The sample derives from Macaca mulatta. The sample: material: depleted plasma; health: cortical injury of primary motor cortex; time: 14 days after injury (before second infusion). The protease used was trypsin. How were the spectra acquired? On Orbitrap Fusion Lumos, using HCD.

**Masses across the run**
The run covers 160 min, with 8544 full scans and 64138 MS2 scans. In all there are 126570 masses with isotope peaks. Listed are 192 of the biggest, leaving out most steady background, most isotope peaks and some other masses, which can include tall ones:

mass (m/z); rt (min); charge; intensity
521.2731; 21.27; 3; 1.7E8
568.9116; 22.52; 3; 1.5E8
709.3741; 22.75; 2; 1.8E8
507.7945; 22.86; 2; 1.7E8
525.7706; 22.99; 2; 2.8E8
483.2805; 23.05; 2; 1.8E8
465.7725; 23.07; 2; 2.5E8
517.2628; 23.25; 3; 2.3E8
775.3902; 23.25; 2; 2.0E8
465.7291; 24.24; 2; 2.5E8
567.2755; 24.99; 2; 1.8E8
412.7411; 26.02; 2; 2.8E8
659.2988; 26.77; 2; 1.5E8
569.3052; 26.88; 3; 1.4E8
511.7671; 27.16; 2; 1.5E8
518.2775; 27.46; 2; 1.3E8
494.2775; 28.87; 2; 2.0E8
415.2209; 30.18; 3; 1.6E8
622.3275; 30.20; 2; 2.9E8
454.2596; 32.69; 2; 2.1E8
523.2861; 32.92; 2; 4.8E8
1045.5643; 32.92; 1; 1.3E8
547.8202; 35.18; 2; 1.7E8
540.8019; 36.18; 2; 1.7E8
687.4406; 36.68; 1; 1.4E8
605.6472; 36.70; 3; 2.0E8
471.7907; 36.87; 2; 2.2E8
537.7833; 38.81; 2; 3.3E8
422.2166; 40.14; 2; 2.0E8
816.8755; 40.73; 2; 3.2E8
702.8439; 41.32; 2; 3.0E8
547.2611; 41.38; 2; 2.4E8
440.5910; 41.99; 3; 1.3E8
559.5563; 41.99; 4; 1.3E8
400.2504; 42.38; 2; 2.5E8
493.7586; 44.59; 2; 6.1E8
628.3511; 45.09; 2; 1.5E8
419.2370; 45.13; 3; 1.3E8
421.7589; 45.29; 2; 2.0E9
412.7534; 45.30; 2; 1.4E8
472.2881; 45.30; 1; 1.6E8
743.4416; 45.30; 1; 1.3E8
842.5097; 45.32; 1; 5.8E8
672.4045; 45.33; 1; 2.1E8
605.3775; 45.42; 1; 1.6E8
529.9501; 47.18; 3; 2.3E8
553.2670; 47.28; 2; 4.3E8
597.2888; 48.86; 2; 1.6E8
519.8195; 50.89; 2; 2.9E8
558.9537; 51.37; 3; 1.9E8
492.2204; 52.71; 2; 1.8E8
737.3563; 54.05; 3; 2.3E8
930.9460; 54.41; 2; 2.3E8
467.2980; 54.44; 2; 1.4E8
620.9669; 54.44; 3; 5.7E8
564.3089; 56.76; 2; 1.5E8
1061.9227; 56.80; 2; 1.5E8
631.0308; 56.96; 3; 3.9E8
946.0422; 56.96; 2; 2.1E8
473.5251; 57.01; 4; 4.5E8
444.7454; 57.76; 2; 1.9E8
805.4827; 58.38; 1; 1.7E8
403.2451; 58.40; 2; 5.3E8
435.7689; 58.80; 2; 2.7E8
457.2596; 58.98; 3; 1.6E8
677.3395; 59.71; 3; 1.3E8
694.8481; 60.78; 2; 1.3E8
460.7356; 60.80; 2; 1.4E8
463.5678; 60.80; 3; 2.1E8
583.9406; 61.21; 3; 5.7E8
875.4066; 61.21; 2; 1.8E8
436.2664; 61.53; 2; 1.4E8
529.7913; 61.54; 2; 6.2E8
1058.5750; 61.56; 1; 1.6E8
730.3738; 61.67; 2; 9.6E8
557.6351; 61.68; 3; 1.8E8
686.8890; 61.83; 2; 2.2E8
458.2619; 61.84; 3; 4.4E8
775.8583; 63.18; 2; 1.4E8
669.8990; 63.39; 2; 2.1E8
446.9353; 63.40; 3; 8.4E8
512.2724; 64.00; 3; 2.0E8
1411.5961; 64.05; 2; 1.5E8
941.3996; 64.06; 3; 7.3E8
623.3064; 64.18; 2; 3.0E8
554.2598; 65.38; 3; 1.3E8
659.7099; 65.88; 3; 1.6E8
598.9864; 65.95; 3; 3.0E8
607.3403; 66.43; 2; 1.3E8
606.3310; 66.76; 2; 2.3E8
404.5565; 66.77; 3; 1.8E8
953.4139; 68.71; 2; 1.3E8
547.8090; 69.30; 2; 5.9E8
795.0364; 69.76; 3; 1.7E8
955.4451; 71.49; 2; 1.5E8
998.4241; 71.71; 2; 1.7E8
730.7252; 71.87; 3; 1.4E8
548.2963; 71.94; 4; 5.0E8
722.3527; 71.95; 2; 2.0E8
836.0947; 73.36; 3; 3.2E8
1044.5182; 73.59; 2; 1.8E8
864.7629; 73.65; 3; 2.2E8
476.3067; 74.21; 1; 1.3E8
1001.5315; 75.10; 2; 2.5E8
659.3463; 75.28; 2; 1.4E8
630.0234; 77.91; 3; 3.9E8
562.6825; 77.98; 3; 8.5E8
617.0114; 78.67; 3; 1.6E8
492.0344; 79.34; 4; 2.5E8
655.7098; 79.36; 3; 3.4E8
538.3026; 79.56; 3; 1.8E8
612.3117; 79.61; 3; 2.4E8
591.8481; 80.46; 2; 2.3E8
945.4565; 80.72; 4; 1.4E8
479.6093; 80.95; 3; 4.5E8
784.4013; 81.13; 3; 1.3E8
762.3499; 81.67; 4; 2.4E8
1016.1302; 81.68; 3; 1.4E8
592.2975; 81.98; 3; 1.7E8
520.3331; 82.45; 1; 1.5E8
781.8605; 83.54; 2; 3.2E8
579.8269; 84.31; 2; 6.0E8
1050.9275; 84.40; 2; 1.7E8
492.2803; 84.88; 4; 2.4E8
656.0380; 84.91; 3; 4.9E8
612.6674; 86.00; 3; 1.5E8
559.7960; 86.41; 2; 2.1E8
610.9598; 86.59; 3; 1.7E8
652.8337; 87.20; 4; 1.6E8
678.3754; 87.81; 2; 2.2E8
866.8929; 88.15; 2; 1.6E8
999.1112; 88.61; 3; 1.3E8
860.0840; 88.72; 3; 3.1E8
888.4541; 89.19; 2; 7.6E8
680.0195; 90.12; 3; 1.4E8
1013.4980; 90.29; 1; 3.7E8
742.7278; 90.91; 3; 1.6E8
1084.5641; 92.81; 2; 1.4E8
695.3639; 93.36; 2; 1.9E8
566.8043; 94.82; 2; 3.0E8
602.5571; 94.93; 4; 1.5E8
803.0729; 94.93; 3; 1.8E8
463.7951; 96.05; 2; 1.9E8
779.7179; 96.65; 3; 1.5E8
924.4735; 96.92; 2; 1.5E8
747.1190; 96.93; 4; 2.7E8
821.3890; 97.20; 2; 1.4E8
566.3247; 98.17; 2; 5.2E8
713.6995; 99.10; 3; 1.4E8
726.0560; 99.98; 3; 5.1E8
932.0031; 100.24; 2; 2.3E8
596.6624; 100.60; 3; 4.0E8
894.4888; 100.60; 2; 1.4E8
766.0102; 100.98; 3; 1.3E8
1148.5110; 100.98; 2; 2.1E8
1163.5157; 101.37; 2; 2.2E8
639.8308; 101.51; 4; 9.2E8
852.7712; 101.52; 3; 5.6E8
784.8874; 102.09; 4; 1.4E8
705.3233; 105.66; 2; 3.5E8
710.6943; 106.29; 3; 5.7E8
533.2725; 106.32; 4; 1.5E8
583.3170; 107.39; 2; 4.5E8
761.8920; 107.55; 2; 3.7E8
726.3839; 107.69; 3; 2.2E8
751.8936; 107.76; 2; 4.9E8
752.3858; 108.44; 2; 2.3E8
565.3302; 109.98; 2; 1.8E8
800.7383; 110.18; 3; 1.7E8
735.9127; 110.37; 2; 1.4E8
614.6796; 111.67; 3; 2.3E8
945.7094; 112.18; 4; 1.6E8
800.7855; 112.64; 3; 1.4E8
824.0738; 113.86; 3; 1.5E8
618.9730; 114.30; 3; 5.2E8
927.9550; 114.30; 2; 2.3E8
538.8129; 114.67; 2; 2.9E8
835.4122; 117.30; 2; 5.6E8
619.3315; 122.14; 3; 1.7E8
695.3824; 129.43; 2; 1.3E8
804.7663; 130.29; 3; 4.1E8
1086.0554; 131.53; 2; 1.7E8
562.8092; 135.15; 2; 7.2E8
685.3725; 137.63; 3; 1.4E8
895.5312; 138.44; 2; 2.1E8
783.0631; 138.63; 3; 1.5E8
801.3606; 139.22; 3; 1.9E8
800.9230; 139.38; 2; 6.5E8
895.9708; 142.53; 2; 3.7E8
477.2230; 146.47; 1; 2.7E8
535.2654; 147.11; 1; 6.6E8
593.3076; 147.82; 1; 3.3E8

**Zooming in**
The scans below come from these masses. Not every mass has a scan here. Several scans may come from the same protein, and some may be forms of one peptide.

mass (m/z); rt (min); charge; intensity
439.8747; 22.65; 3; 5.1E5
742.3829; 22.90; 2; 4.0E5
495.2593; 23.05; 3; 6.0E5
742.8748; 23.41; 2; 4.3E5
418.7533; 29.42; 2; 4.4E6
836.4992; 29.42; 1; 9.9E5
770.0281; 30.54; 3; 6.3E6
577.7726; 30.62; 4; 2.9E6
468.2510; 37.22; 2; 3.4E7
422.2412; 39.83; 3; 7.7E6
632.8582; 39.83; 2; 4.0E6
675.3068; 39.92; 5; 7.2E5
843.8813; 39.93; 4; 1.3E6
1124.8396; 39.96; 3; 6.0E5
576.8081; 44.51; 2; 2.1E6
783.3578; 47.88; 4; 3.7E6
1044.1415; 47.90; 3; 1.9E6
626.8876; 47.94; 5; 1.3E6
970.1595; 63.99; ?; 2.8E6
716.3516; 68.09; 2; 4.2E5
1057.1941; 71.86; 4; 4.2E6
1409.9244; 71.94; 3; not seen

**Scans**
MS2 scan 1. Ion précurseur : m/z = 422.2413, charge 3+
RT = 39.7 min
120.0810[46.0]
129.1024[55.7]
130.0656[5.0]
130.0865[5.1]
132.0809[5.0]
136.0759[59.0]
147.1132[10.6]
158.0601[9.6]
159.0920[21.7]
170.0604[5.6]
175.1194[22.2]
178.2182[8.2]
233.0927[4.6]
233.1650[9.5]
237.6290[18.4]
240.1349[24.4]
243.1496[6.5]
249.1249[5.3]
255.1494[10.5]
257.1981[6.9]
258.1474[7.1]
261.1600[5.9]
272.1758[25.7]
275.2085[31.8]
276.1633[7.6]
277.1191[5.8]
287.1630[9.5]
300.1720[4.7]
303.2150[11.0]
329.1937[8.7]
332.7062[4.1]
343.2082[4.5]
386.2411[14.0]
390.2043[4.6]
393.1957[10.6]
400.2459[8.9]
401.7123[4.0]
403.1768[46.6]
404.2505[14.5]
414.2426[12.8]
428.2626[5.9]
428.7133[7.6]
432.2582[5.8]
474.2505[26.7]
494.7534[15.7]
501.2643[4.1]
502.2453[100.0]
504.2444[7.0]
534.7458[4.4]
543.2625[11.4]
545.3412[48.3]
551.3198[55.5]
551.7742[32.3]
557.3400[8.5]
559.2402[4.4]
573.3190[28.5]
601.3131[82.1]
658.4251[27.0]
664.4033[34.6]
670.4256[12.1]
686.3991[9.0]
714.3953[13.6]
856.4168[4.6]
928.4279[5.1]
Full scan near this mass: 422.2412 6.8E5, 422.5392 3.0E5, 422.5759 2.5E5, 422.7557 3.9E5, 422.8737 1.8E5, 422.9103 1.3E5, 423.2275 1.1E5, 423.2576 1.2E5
Ions assigned:
y1 +K	147.11
y2 +K	275.21
y3 +E	404.25
y4 +F	551.32
y4 2+	276.16
y5 +L	664.40
y5 2+	332.71
b3 +MRD	403.18
b4 +V	502.25
b5 +V	601.31
b6 +L	714.40
y1-H2O	129.10
y1-NH3	130.09
y2-H2O	257.20
y3-H2O	386.24
a4	474.25
a5	573.32
a6	686.40
int(LF-CO)	233.17
int(EK-H2O)	240.13
int(FE-CO)	249.12
int(EK)	258.15
int(LF)	261.16
int(FE)	277.12
int(LFE)	390.20
imm. F	120.08
Top candidate: MRDVVLFEKK (near certain)

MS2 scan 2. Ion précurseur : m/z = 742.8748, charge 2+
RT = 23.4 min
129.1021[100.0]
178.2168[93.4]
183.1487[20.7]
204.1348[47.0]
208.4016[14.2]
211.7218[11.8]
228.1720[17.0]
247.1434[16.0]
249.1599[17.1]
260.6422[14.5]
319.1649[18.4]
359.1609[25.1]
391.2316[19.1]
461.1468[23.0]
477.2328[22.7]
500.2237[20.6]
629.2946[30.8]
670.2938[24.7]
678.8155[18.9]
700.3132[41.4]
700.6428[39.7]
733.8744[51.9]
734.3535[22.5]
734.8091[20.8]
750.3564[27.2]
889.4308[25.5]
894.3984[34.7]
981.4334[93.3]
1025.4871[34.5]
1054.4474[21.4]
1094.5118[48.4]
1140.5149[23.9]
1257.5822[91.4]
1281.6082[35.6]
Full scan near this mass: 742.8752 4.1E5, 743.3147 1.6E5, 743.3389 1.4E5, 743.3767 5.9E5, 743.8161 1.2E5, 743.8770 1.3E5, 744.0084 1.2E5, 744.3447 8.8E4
Ions assigned:
y2 +GK	204.13
y3 +N(+0.98)	319.16
y5 +TG	477.23
y8 +EC(+57.02)K	894.40
y9 +S	981.43
y10 +L	1094.51
y11 +Y	1257.58
y11 2+	629.29
y12 2+ +V	678.82
b2 +KV	228.17
b3 +Y	391.23
b11	1281.61
y1-H2O	129.10
y4-NH3	359.16
parent-H2O 2+	733.87
parent-NH3 2+	734.35
Top candidate: KVYLSEC(+57.02)KTGN(+0.98)GK (near certain)

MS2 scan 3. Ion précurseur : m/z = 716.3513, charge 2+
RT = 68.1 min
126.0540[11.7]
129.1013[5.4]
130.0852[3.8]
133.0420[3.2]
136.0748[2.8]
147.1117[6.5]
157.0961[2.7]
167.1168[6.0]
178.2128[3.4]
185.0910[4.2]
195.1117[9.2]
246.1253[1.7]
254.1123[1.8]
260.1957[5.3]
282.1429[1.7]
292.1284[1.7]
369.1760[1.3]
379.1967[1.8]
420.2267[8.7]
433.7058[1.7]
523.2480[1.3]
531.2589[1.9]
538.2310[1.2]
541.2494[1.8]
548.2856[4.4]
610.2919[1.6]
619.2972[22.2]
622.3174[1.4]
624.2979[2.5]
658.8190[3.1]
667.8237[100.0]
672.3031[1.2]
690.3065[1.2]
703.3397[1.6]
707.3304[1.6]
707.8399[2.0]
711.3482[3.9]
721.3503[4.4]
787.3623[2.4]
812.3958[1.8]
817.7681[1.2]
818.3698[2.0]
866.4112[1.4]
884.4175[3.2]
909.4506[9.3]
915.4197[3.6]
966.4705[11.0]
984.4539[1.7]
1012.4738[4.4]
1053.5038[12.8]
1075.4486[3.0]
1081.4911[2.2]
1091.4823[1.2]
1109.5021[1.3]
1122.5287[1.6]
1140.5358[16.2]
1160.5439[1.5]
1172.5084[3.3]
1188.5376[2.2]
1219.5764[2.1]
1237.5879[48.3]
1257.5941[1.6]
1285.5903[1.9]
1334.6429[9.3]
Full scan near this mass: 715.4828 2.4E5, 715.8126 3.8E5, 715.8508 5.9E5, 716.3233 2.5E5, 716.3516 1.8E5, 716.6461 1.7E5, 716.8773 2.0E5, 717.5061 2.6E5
Ions assigned:
y1 +K	147.11
y2 +L	260.20
y3 +C(+57.02)	420.23
y4 +Q	548.29
y5 +Y	711.35
y6 +T	812.40
y7 +P	909.45
y8 +G	966.47
y9 +S	1053.50
y10 +S	1140.54
y11 +P	1237.59
y11 2+	619.30
y12 +P	1334.64
y12 2+	667.82
b2 +PP	195.11
b4 +PS	379.20
b6 +SG	523.25
b8 +PT	721.35
b9 +Y	884.42
b10 +Q	1012.47
b11 +C(+57.02)	1172.51
b12 +L	1285.59
y1-H2O	129.10
y1-NH3	130.09
y4-NH3	531.26
y10-H2O	1122.53
y11-H2O	1219.58
y11-H2O 2+	610.29
y12-H2O 2+	658.82
b8-H2O	703.34
b9-H2O	866.41
a2	167.12
a12	1257.59
parent-NH3 2+	707.84
int(PS-CO)	157.10
int(PS)	185.09
int(PPS)	282.14
int(YQ)	292.13
int(PPSS)	369.18
imm. C(cam)	133.04
imm. Y	136.07
Top candidate: PPPSSGPTYQC(+57.02)LK (near certain)

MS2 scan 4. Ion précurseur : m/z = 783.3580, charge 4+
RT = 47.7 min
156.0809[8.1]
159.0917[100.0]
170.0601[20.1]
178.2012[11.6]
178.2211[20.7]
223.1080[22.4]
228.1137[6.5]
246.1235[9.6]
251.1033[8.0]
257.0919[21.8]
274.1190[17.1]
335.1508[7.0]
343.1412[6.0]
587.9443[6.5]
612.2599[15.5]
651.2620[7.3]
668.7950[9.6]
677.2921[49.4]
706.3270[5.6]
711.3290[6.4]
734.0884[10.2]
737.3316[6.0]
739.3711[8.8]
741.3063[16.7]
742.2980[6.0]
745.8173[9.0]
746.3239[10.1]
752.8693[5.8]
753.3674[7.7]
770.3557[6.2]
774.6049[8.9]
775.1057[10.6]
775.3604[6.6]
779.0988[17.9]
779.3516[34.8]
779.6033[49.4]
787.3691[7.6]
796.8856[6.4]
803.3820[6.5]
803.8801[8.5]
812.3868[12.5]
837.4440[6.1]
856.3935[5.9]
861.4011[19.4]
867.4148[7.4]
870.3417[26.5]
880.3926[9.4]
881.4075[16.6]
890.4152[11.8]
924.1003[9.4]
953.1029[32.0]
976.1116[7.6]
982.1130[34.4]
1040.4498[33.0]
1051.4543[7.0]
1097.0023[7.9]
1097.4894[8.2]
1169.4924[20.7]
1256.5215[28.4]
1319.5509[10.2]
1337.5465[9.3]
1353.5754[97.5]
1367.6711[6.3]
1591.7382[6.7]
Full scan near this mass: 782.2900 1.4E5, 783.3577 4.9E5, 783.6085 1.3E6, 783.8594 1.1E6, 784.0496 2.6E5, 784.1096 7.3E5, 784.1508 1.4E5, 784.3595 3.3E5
Ions assigned:
y2 +C(+57.02)R	335.15
y4 +NY	612.26
y5 +E	741.31
y6 +E	870.34
y8 +GL	1040.45
y9 +E	1169.49
y10 +S	1256.52
y11 +P	1353.58
y11 2+	677.29
y12 2+ +H	745.82
y15 2+ +PAT	880.39
y22 3+	861.40
y23 3+ +S	890.42
y24 3+ +T	924.10
y25 3+ +S	953.10
y26 3+ +S	982.11
b2 +WS	274.12
b3-H2O	343.14
b15-NH3 2+	812.39
a2	246.12
parent-NH3 4+	779.10
imm. W	159.09
y12 2+ iso1	746.32
parent-NH3 4+ iso1	779.35
parent-NH3 4+ iso2	779.60
Top candidate: WSSTSPHRPTFSPATHPSEGLEENYC(+57.02)R (near certain)

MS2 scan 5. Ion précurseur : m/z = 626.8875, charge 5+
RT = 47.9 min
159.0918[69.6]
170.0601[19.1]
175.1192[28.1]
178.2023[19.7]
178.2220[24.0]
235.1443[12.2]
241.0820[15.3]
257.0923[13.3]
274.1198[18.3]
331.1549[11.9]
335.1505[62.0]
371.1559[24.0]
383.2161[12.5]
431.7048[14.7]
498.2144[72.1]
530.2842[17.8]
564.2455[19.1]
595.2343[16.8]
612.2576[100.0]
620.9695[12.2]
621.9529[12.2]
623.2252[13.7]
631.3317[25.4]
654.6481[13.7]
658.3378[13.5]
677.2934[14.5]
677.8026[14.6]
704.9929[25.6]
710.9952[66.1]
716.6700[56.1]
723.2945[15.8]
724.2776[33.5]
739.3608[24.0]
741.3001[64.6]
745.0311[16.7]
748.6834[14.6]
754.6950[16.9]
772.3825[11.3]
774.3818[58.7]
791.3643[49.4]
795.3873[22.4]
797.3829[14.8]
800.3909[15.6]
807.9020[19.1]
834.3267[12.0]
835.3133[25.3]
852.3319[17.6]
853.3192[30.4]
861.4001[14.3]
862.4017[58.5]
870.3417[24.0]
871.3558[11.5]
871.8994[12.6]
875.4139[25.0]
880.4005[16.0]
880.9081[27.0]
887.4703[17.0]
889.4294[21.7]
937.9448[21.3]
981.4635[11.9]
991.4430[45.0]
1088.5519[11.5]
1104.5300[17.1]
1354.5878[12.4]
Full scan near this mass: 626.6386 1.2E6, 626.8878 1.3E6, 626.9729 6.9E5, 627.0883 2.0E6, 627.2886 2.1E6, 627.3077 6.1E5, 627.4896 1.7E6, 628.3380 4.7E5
The same neutral mass as scan 4, at another charge and at about the same time. The peaks in common include that scan's b2, y2, y4, y5, y6, y11 2+, y15 2+ and y22 3+.
Ions assigned:
y1 +R	175.12
y2 +C(+57.02)	335.15
y3 +Y	498.21
y4 +N	612.26
y5 +E	741.30
y5 2+	371.16
y6 +E	870.34
y11 2+	677.29
y15 2+	880.40
y22 3+	861.40
b2 +WS	274.12
b16 2+	889.43
b17 2+ +P	937.94
b18 2+ +S	981.46
b18 3+	654.65
b20 3+ +EG	716.67
b22 3+ +LE	797.38
y4-NH3	595.23
y5-H2O	723.29
y5-NH3	724.28
y6-H2O	852.33
y6-NH3	853.32
b16-NH3 2+	880.91
imm. W	159.09
Top candidate: WSSTSPHRPTFSPATHPSEGLEENYC(+57.02)R (near certain)

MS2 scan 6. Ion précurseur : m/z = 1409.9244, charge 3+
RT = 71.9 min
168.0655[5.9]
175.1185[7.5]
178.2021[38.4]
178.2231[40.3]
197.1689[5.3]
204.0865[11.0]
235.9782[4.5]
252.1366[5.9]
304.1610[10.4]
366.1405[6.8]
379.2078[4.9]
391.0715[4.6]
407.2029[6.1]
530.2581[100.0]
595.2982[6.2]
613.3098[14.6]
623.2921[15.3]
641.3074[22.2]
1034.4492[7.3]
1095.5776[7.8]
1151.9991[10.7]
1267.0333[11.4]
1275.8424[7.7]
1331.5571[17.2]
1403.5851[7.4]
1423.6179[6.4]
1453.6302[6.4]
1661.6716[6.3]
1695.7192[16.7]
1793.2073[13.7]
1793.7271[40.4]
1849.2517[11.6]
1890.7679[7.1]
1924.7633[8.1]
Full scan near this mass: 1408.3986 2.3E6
Ions assigned:
y1 +R	175.12
y2 +E	304.16
y4 +PE	530.26
y11	1453.63
y14 +GQG	1695.72
y16 +ND	1924.76
y30 2+	1793.21
b6	641.31
y15-NH3	1793.73
b6-H2O	623.29
a6	613.31
parent-NH3 3+	1403.59
int(PATH)	407.20
Top candidate: FSPATHPSEGLEENYC(+57.02)RNPDNDGQGPWC(+57.02)YTTDPEER with an M+2 precursor (long shot); else FSPATHPSEGLEENYC(+57.02)RN(+0.98)PDNDGQGPWC(+57.02)YTTDPEER with an M+1 precursor (long shot); else FSPATHPSEGLEEN(+0.98)YC(+57.02)RNPDNDGQGPWC(+57.02)YTTDPEER with an M+1 precursor (long shot)

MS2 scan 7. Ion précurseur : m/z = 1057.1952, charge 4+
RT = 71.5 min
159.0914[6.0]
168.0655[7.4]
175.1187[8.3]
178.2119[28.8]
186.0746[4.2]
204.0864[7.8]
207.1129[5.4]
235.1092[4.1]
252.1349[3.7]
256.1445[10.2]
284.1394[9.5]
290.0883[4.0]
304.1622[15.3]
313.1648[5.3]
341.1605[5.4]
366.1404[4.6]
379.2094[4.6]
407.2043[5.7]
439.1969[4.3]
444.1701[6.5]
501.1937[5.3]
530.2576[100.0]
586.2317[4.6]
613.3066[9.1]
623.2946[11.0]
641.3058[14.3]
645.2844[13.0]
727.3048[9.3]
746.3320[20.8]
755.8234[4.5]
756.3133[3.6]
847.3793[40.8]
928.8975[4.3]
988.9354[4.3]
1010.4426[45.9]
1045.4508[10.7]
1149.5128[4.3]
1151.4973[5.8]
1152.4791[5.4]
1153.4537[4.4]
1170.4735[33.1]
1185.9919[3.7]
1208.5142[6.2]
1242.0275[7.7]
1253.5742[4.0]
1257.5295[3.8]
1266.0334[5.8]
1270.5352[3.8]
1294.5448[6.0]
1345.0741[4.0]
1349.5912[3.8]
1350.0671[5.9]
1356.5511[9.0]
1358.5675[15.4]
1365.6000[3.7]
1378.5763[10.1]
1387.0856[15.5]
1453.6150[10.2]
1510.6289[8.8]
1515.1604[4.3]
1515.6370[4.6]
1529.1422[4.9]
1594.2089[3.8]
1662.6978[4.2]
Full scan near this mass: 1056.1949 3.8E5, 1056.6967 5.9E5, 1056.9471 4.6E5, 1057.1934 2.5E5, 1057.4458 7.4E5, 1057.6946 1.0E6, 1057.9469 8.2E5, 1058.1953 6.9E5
Ions assigned:
y1 +R	175.12
y2 +E	304.16
y4 +PE	530.26
y5 +D	645.28
y6 +T	746.33
y7 +T	847.38
y8 +Y	1010.44
y9 +C(+57.02)	1170.47
y10 +W	1356.55
y11 +P	1453.62
y11 2+	727.30
y12 +G	1510.63
y12 2+	755.82
b2 +FS	235.11
b6	641.31
b12	1253.57
b18 2+	1045.45
b20 2+ +PD	1151.50
b21 2+ +N	1208.51
b22 2+ +D	1266.03
b23 2+ +G	1294.54
b24 2+ +Q	1358.57
b25 2+ +G	1387.09
y9-NH3	1153.45
b6-H2O	623.29
b22-NH3 2+	1257.53
b24-NH3 2+	1350.07
b25-NH3 2+	1378.58
a2	207.11
a6	613.31
int(PW-CO)	256.14
int(PW)	284.14
int(GPW)	341.16
int(PATH)	407.20
int(PWC(+57.02))	444.17
int(GPWC(+57.02))	501.19
imm. W	159.09
Top candidate: FSPATHPSEGLEENYC(+57.02)RNPDNDGQGPWC(+57.02)YTTDPEER (near certain)

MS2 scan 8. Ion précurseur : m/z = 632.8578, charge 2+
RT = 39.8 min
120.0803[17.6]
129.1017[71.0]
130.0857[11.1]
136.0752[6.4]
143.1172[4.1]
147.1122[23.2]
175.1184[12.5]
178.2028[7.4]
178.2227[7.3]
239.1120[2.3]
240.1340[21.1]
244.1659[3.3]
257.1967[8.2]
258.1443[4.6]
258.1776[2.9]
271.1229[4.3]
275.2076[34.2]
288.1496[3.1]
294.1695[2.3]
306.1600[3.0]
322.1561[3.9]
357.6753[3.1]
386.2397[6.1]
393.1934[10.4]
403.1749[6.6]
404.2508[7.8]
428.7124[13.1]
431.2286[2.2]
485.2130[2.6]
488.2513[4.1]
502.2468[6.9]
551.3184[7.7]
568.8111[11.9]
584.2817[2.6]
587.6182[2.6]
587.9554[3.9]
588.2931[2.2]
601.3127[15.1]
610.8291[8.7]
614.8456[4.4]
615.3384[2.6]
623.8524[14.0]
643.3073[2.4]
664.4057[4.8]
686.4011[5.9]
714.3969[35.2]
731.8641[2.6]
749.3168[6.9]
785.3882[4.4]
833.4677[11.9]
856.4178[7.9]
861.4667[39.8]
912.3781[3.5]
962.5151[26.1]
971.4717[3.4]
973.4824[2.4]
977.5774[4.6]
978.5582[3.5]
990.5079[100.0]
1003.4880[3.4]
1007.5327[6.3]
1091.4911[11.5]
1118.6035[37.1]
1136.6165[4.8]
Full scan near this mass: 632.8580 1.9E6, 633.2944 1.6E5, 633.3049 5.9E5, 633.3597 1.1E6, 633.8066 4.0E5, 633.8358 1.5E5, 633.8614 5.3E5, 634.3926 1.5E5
Same neutral mass as scan 1, at another charge and at about the same time. Shared peaks include that scan's b4, b5, b6, y1, y2, y3, y4 and y5.
Ions assigned:
y1 +K	147.11
y2 +K	275.21
y3 +E	404.25
y4 +F	551.32
y5 +L	664.41
y8 +DVV	977.58
b2 +MR	288.15
b3 +D	403.17
b4 +V	502.25
b5 +V	601.31
b6 +L	714.40
b7 +F	861.47
b8 +E	990.51
b9 +K	1118.60
y1-H2O	129.10
y1-NH3	130.09
y2-H2O	257.20
y2-NH3	258.18
y3-H2O	386.24
b2-NH3	271.12
b4-NH3	485.21
b5-NH3	584.28
b8-NH3	973.48
a6	686.40
a7	833.47
a8	962.52
parent-H2O 2+	623.85
int(EK-H2O)	240.13
int(EK)	258.14
imm. F	120.08
Top candidate: MRDVVLFEKK (near certain)

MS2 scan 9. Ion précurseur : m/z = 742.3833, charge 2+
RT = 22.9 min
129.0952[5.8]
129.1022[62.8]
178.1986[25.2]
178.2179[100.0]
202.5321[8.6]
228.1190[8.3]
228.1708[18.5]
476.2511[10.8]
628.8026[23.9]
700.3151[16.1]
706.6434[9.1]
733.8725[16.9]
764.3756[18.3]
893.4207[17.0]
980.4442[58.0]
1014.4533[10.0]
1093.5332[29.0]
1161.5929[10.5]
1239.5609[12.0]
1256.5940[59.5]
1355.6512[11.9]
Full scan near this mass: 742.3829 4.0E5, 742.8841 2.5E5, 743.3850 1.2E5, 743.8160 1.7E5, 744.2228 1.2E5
Against scan 2, this peptide measures about 0.98 Da lighter. Shared peaks include scan 2's b2. Shifted by that mass: that scan's y5 to 476.25, y8 to 893.42, y9 to 980.44, y10 to 1093.53, y11 to 1256.59.
Ions assigned:
y5	476.25
y7 +C(+57.02)K	764.38
y8 +E	893.42
y9 +S	980.44
y10 +L	1093.53
y11 +Y	1256.59
y11 2+	628.80
y12 +V	1355.65
b2 +KV	228.17
y1-H2O	129.10
y11-NH3	1239.56
parent-NH3 2+	733.87
Top candidate: KVYLSEC(+57.02)KTGNGK (near certain)

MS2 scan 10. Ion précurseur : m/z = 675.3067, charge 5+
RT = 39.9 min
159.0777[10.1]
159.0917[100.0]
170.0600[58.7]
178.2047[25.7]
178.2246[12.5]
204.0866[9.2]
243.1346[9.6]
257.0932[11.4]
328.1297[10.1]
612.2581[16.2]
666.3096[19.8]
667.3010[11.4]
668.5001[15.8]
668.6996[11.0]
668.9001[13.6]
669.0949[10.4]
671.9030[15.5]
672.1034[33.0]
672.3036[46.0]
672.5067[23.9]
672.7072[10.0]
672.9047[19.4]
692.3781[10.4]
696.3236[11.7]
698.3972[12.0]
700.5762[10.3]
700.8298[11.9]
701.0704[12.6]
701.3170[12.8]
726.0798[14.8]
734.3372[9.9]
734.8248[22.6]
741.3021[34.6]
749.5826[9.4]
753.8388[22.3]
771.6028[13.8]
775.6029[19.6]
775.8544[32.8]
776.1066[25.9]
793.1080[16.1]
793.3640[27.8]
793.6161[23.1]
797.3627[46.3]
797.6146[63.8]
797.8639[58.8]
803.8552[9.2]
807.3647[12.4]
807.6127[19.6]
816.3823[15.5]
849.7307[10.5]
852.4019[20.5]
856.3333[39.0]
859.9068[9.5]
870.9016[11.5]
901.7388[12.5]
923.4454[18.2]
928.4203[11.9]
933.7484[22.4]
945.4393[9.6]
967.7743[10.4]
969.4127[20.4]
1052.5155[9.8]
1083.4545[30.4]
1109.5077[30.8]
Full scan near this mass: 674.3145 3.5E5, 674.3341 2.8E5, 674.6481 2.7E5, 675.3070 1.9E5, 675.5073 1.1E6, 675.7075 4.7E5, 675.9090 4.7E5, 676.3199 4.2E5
Ions assigned:
y4	612.26
y5 +E	741.30
y6 +D	856.33
y7 +L	969.41
y8 +N	1083.45
y11 2+ +PC(+57.02)K	734.82
y22 3+	933.75
b12-NH3 2+	700.83
b15-NH3 2+	870.90
parent-NH3 5+	671.90
imm. W	159.09
parent-NH3 5+ iso1	672.10
parent-NH3 5+ iso2	672.30
parent-NH3 5+ iso3	672.51
Top candidate: WSAQTPHTHNRTPENFPC(+57.02)KNLDENYC(+57.02)R (very likely)

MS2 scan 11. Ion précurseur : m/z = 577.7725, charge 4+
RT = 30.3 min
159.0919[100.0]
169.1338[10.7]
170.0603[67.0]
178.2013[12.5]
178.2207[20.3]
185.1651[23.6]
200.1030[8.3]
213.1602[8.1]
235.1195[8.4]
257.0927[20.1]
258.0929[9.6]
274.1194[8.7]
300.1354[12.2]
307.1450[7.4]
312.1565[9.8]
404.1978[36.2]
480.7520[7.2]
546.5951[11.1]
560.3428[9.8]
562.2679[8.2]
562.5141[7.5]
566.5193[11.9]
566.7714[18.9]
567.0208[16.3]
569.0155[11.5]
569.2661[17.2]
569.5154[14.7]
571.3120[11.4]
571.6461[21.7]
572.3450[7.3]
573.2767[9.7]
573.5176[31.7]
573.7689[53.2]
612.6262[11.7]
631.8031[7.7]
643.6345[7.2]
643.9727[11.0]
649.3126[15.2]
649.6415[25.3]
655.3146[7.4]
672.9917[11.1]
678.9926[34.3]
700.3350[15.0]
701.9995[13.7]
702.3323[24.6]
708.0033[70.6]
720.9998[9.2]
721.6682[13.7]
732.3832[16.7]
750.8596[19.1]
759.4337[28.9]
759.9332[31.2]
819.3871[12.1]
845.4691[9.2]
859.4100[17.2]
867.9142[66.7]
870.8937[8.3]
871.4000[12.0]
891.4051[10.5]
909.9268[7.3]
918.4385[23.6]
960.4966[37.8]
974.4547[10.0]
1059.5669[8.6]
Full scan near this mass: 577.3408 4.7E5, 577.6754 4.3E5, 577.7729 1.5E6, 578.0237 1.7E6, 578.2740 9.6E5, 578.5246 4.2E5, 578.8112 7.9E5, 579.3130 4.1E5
Ions assigned:
y2 +C(+57.02)K	307.15
y3 +P	404.20
y7	891.41
y10 2+ +NRT	631.80
y11 2+ +H	700.34
y12 2+ +T	750.86
y13 2+ +H	819.39
y13 3+	546.60
y14 2+ +P	867.91
y15 2+ +T	918.44
y15 3+	612.63
y16 3+ +Q	655.31
y17 3+ +A	678.99
y18 3+ +S	708.00
b2 +WS	274.12
y15-NH3 2+	909.93
b15-NH3 2+	870.89
parent-H2O 4+	573.28
parent-NH3 4+	573.52
int(AQ)	200.10
int(PH)	235.12
int(PC(+57.02))	258.09
imm. W	159.09
parent-NH3 4+ iso1	573.77
b15-NH3 2+ iso1	871.40
Top candidate: WSAQTPHTHNRTPENFPC(+57.02)K (near certain)

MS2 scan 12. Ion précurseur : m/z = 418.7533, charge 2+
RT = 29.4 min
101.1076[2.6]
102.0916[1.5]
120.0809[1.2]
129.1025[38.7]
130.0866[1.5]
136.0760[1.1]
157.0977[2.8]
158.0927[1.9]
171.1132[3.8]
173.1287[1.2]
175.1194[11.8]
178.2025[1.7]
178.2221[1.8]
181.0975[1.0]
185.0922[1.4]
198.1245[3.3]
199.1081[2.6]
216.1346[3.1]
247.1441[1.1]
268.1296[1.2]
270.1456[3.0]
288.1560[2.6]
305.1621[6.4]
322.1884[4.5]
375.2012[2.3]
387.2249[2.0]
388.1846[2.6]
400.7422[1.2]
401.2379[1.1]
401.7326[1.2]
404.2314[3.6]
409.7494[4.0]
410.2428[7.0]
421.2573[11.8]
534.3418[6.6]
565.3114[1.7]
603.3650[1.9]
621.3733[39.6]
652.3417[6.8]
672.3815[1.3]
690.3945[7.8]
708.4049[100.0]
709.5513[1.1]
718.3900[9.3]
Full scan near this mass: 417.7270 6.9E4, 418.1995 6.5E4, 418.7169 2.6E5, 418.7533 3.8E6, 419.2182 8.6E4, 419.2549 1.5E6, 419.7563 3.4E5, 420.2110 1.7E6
Ions assigned:
y1 +R	175.12
y2 +F	322.19
y3 +V	421.26
y4 +I	534.34
y5 +S	621.37
y6 +S	708.40
b2 +KS	216.13
y1-NH3	158.09
y2-NH3	305.16
y3-NH3	404.23
y5-H2O	603.37
y6-H2O	690.39
b2-H2O	198.12
b2-NH3	199.11
a1	101.11
parent-H2O 2+	409.75
parent-NH3 2+	410.24
int(VF)	247.14
int(SSI-H2O)	270.15
int(SSI)	288.16
int(SSIV)	387.22
imm. F	120.08
Top candidate: KSSIVFR (near certain)

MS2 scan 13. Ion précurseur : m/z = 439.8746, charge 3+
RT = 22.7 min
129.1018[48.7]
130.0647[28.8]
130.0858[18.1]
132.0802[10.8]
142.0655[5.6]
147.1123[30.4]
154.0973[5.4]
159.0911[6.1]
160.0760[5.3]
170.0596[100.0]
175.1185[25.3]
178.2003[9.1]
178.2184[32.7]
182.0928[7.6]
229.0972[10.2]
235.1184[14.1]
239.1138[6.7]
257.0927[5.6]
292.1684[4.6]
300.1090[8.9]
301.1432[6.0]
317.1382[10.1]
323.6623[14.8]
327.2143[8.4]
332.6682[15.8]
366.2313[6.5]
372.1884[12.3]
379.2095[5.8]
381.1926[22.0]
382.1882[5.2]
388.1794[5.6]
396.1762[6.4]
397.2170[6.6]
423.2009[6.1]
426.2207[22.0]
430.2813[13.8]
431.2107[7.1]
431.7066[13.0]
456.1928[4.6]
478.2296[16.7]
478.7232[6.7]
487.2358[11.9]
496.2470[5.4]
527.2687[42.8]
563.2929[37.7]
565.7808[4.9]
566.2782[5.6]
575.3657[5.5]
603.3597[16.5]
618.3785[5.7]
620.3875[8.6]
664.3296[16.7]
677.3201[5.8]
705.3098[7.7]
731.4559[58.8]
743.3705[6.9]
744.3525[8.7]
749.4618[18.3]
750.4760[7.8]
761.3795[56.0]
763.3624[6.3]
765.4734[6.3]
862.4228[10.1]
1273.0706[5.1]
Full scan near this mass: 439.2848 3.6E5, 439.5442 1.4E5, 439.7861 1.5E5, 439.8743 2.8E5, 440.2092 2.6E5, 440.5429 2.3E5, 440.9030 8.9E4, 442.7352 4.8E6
Ions assigned:
y1 +R	175.12
y3 +HN	426.22
y4 +T	527.27
y5 +H	664.33
y5 2+	332.67
y6 +P	761.38
y6 2+	381.19
y7 +T	862.42
y8 2+ +Q(-17.03)	487.24
y10 2+ +SA	566.28
b4	456.19
b7 2+ +TPH	396.18
y5-H2O 2+	323.66
y6-H2O	743.37
y6-NH3	744.35
y6-H2O 2+	372.19
y7-NH3 2+	423.20
y8-H2O 2+	478.23
y8-NH3 2+	478.72
imm. W	159.09
Top candidate: WSAQ(-17.03)TPHTHNR (likely)

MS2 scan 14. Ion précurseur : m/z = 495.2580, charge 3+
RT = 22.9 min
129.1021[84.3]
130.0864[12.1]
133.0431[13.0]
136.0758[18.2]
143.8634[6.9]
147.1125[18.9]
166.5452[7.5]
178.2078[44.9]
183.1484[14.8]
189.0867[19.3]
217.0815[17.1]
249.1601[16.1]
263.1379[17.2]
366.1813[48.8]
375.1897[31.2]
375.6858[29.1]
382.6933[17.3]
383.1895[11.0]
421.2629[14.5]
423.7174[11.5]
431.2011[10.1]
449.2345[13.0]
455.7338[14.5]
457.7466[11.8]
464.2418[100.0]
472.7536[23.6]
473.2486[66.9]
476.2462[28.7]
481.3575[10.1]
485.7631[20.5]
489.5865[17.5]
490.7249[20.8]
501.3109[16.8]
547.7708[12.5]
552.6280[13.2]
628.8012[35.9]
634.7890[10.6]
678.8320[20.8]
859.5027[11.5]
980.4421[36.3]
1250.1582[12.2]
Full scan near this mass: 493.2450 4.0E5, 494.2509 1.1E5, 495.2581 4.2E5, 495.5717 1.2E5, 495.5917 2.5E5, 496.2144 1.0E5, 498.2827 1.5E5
Same neutral mass as scan 9, at another charge and at about the same time. Shared peaks include that scan's y5, y9 and y11 2+.
Ions assigned:
y1 +K	147.11
y5	476.25
y7 2+ +C(+57.02)K	382.69
y9 +SE	980.44
y9 2+	490.72
y11 2+ +YL	628.80
y1-H2O	129.10
y1-NH3	130.09
parent-NH3 3+	489.59
imm. C(cam)	133.04
imm. Y	136.08
Top candidate: KVYLSEC(+57.02)KTGNGK (very likely)

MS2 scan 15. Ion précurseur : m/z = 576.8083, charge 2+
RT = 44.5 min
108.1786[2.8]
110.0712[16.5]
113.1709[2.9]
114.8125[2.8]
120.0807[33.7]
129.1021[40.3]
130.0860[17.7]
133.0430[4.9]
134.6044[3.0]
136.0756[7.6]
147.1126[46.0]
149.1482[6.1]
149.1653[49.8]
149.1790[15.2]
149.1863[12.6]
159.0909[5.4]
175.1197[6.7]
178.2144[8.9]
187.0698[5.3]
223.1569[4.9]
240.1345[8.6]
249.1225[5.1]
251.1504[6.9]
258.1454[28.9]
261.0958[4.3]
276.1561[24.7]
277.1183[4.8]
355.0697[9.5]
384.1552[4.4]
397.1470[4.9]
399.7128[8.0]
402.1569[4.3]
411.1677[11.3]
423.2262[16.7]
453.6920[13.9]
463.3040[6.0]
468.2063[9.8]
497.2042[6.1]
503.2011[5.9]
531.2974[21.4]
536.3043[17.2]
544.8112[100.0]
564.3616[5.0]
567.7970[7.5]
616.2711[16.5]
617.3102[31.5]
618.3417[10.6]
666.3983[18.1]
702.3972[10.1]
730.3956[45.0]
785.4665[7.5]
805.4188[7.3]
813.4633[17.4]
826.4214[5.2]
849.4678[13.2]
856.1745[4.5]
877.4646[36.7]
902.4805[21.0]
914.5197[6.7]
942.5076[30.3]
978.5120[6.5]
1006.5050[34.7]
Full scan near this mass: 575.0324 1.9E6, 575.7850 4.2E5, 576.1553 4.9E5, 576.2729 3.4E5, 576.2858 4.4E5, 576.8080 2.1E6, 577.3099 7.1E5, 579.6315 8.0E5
Ions assigned:
y1 +K	147.11
y2 +E	276.16
y3 +F	423.23
y4 +L	536.30
y7 +DVV	849.47
b5	617.31
b6 +L	730.40
b7 +F	877.46
b8 +E	1006.51
y1-H2O	129.10
y1-NH3	130.09
y2-H2O	258.15
y5-NH3	618.34
b6-CH4SO	666.40
b7-CH4SO	813.46
b8-CH4SO	942.51
a6	702.40
a8	978.51
parent-CH4SO 2+	544.81
parent-H2O 2+	567.80
imm. F	120.08
Top candidate: M(+15.99)RDVVLFEK (near certain)

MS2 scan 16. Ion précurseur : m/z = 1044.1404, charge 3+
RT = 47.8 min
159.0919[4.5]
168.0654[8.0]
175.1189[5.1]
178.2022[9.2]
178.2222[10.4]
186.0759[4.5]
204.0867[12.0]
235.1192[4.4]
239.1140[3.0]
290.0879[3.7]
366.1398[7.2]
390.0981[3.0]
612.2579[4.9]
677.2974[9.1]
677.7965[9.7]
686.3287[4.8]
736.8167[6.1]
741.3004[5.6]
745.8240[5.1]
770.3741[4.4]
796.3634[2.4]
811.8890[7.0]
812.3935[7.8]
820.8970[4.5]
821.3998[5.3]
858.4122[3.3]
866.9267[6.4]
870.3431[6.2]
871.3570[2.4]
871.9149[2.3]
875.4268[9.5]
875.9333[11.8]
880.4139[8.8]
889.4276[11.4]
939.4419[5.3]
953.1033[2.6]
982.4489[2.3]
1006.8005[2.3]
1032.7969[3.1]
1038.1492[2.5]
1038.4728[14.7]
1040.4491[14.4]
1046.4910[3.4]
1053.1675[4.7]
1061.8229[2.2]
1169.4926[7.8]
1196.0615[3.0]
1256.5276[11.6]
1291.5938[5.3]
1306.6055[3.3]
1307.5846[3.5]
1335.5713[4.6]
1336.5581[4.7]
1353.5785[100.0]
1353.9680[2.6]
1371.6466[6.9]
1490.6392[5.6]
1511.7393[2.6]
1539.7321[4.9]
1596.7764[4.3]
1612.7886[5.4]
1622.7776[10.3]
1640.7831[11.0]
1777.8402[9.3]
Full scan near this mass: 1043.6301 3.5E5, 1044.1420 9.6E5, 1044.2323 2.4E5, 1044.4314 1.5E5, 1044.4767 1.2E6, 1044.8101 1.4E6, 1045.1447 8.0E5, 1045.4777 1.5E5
Same neutral mass as scan 5, at another charge and at about the same time. Recurring here: that scan's b16 2+, y1, y4, y5, y6 and y11 2+.
Ions assigned:
y1 +R	175.12
y4 +NYC(+57.02)	612.26
y5 +E	741.30
y6 +E	870.34
y8 +GL	1040.45
y9 +E	1169.49
y10 +S	1256.53
y11 +P	1353.58
y11 2+	677.30
y12 +H	1490.64
y12 2+	745.82
y22 2+	1291.59
y25 3+ +STS	953.10
b8	939.44
b12	1371.65
b12 2+	686.33
b14 +PA	1539.73
b14 2+	770.37
b15 +T	1640.78
b15 2+	820.90
b16 +H	1777.84
b16 2+	889.43
y11-H2O	1335.57
y11-NH3	1336.56
y12-H2O 2+	736.82
b15-H2O	1622.78
b15-H2O 2+	811.89
b16-H2O 2+	880.41
a14	1511.74
a15	1612.79
parent-H2O 3+	1038.15
parent-NH3 3+	1038.47
int(PH)	235.12
int(TH)	239.11
imm. W	159.09
y11 2+ iso1	677.80
b15-H2O 2+ iso1	812.39
b15 2+ iso1	821.40
Top candidate: WSSTSPHRPTFSPATHPSEGLEENYC(+57.02)R (near certain)

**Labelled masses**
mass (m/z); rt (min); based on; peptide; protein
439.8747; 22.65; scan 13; WSAQ(-17.03)TPHTHNR (uncertain); PLG, if the peptide is right
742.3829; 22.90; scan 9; KVYLSEC(+57.02)KTGNGK; PLG
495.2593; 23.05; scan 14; KVYLSEC(+57.02)KTGNGK; PLG
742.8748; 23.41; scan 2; KVYLSEC(+57.02)KTGN(+0.98)GK; PLG
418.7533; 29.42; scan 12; KSSIVFR; PLG
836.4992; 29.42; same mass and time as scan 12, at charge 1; KSSIVFR; PLG
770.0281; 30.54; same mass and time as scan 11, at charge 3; WSAQTPHTHNRTPENFPC(+57.02)K; PLG
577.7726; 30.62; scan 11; WSAQTPHTHNRTPENFPC(+57.02)K; PLG
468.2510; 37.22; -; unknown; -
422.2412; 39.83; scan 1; MRDVVLFEKK; PLG
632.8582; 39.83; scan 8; MRDVVLFEKK; PLG
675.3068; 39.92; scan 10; WSAQTPHTHNRTPENFPC(+57.02)KNLDENYC(+57.02)R; PLG
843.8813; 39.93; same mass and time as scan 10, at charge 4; WSAQTPHTHNRTPENFPC(+57.02)KNLDENYC(+57.02)R; PLG
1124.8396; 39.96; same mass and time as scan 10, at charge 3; WSAQTPHTHNRTPENFPC(+57.02)KNLDENYC(+57.02)R; PLG
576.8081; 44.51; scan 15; M(+15.99)RDVVLFEK; PLG
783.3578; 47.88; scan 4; WSSTSPHRPTFSPATHPSEGLEENYC(+57.02)R; PLG
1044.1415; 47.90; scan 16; WSSTSPHRPTFSPATHPSEGLEENYC(+57.02)R; PLG
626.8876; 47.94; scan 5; WSSTSPHRPTFSPATHPSEGLEENYC(+57.02)R; PLG
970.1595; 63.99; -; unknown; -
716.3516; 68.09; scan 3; PPPSSGPTYQC(+57.02)LK; PLG
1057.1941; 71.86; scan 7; FSPATHPSEGLEENYC(+57.02)RNPDNDGQGPWC(+57.02)YTTDPEER; PLG
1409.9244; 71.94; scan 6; FSPATHPSEGLEENYC(+57.02)RNPDNDGQGPWC(+57.02)YTTDPEER with an M+2 precursor (only a guess); PLG, if the peptide is right

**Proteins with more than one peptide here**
- Scans 1, 2, 3, 4, 5, 7, 8, 9, 10, 11, 12, 14, 15 and 16: 9 peptides of Plasminogen (PLG, P12545). These scans cover residues 81-109, 127-172, 265-277 and 299-325 of its 810 residues. Scans 6 and 13 may belong here too.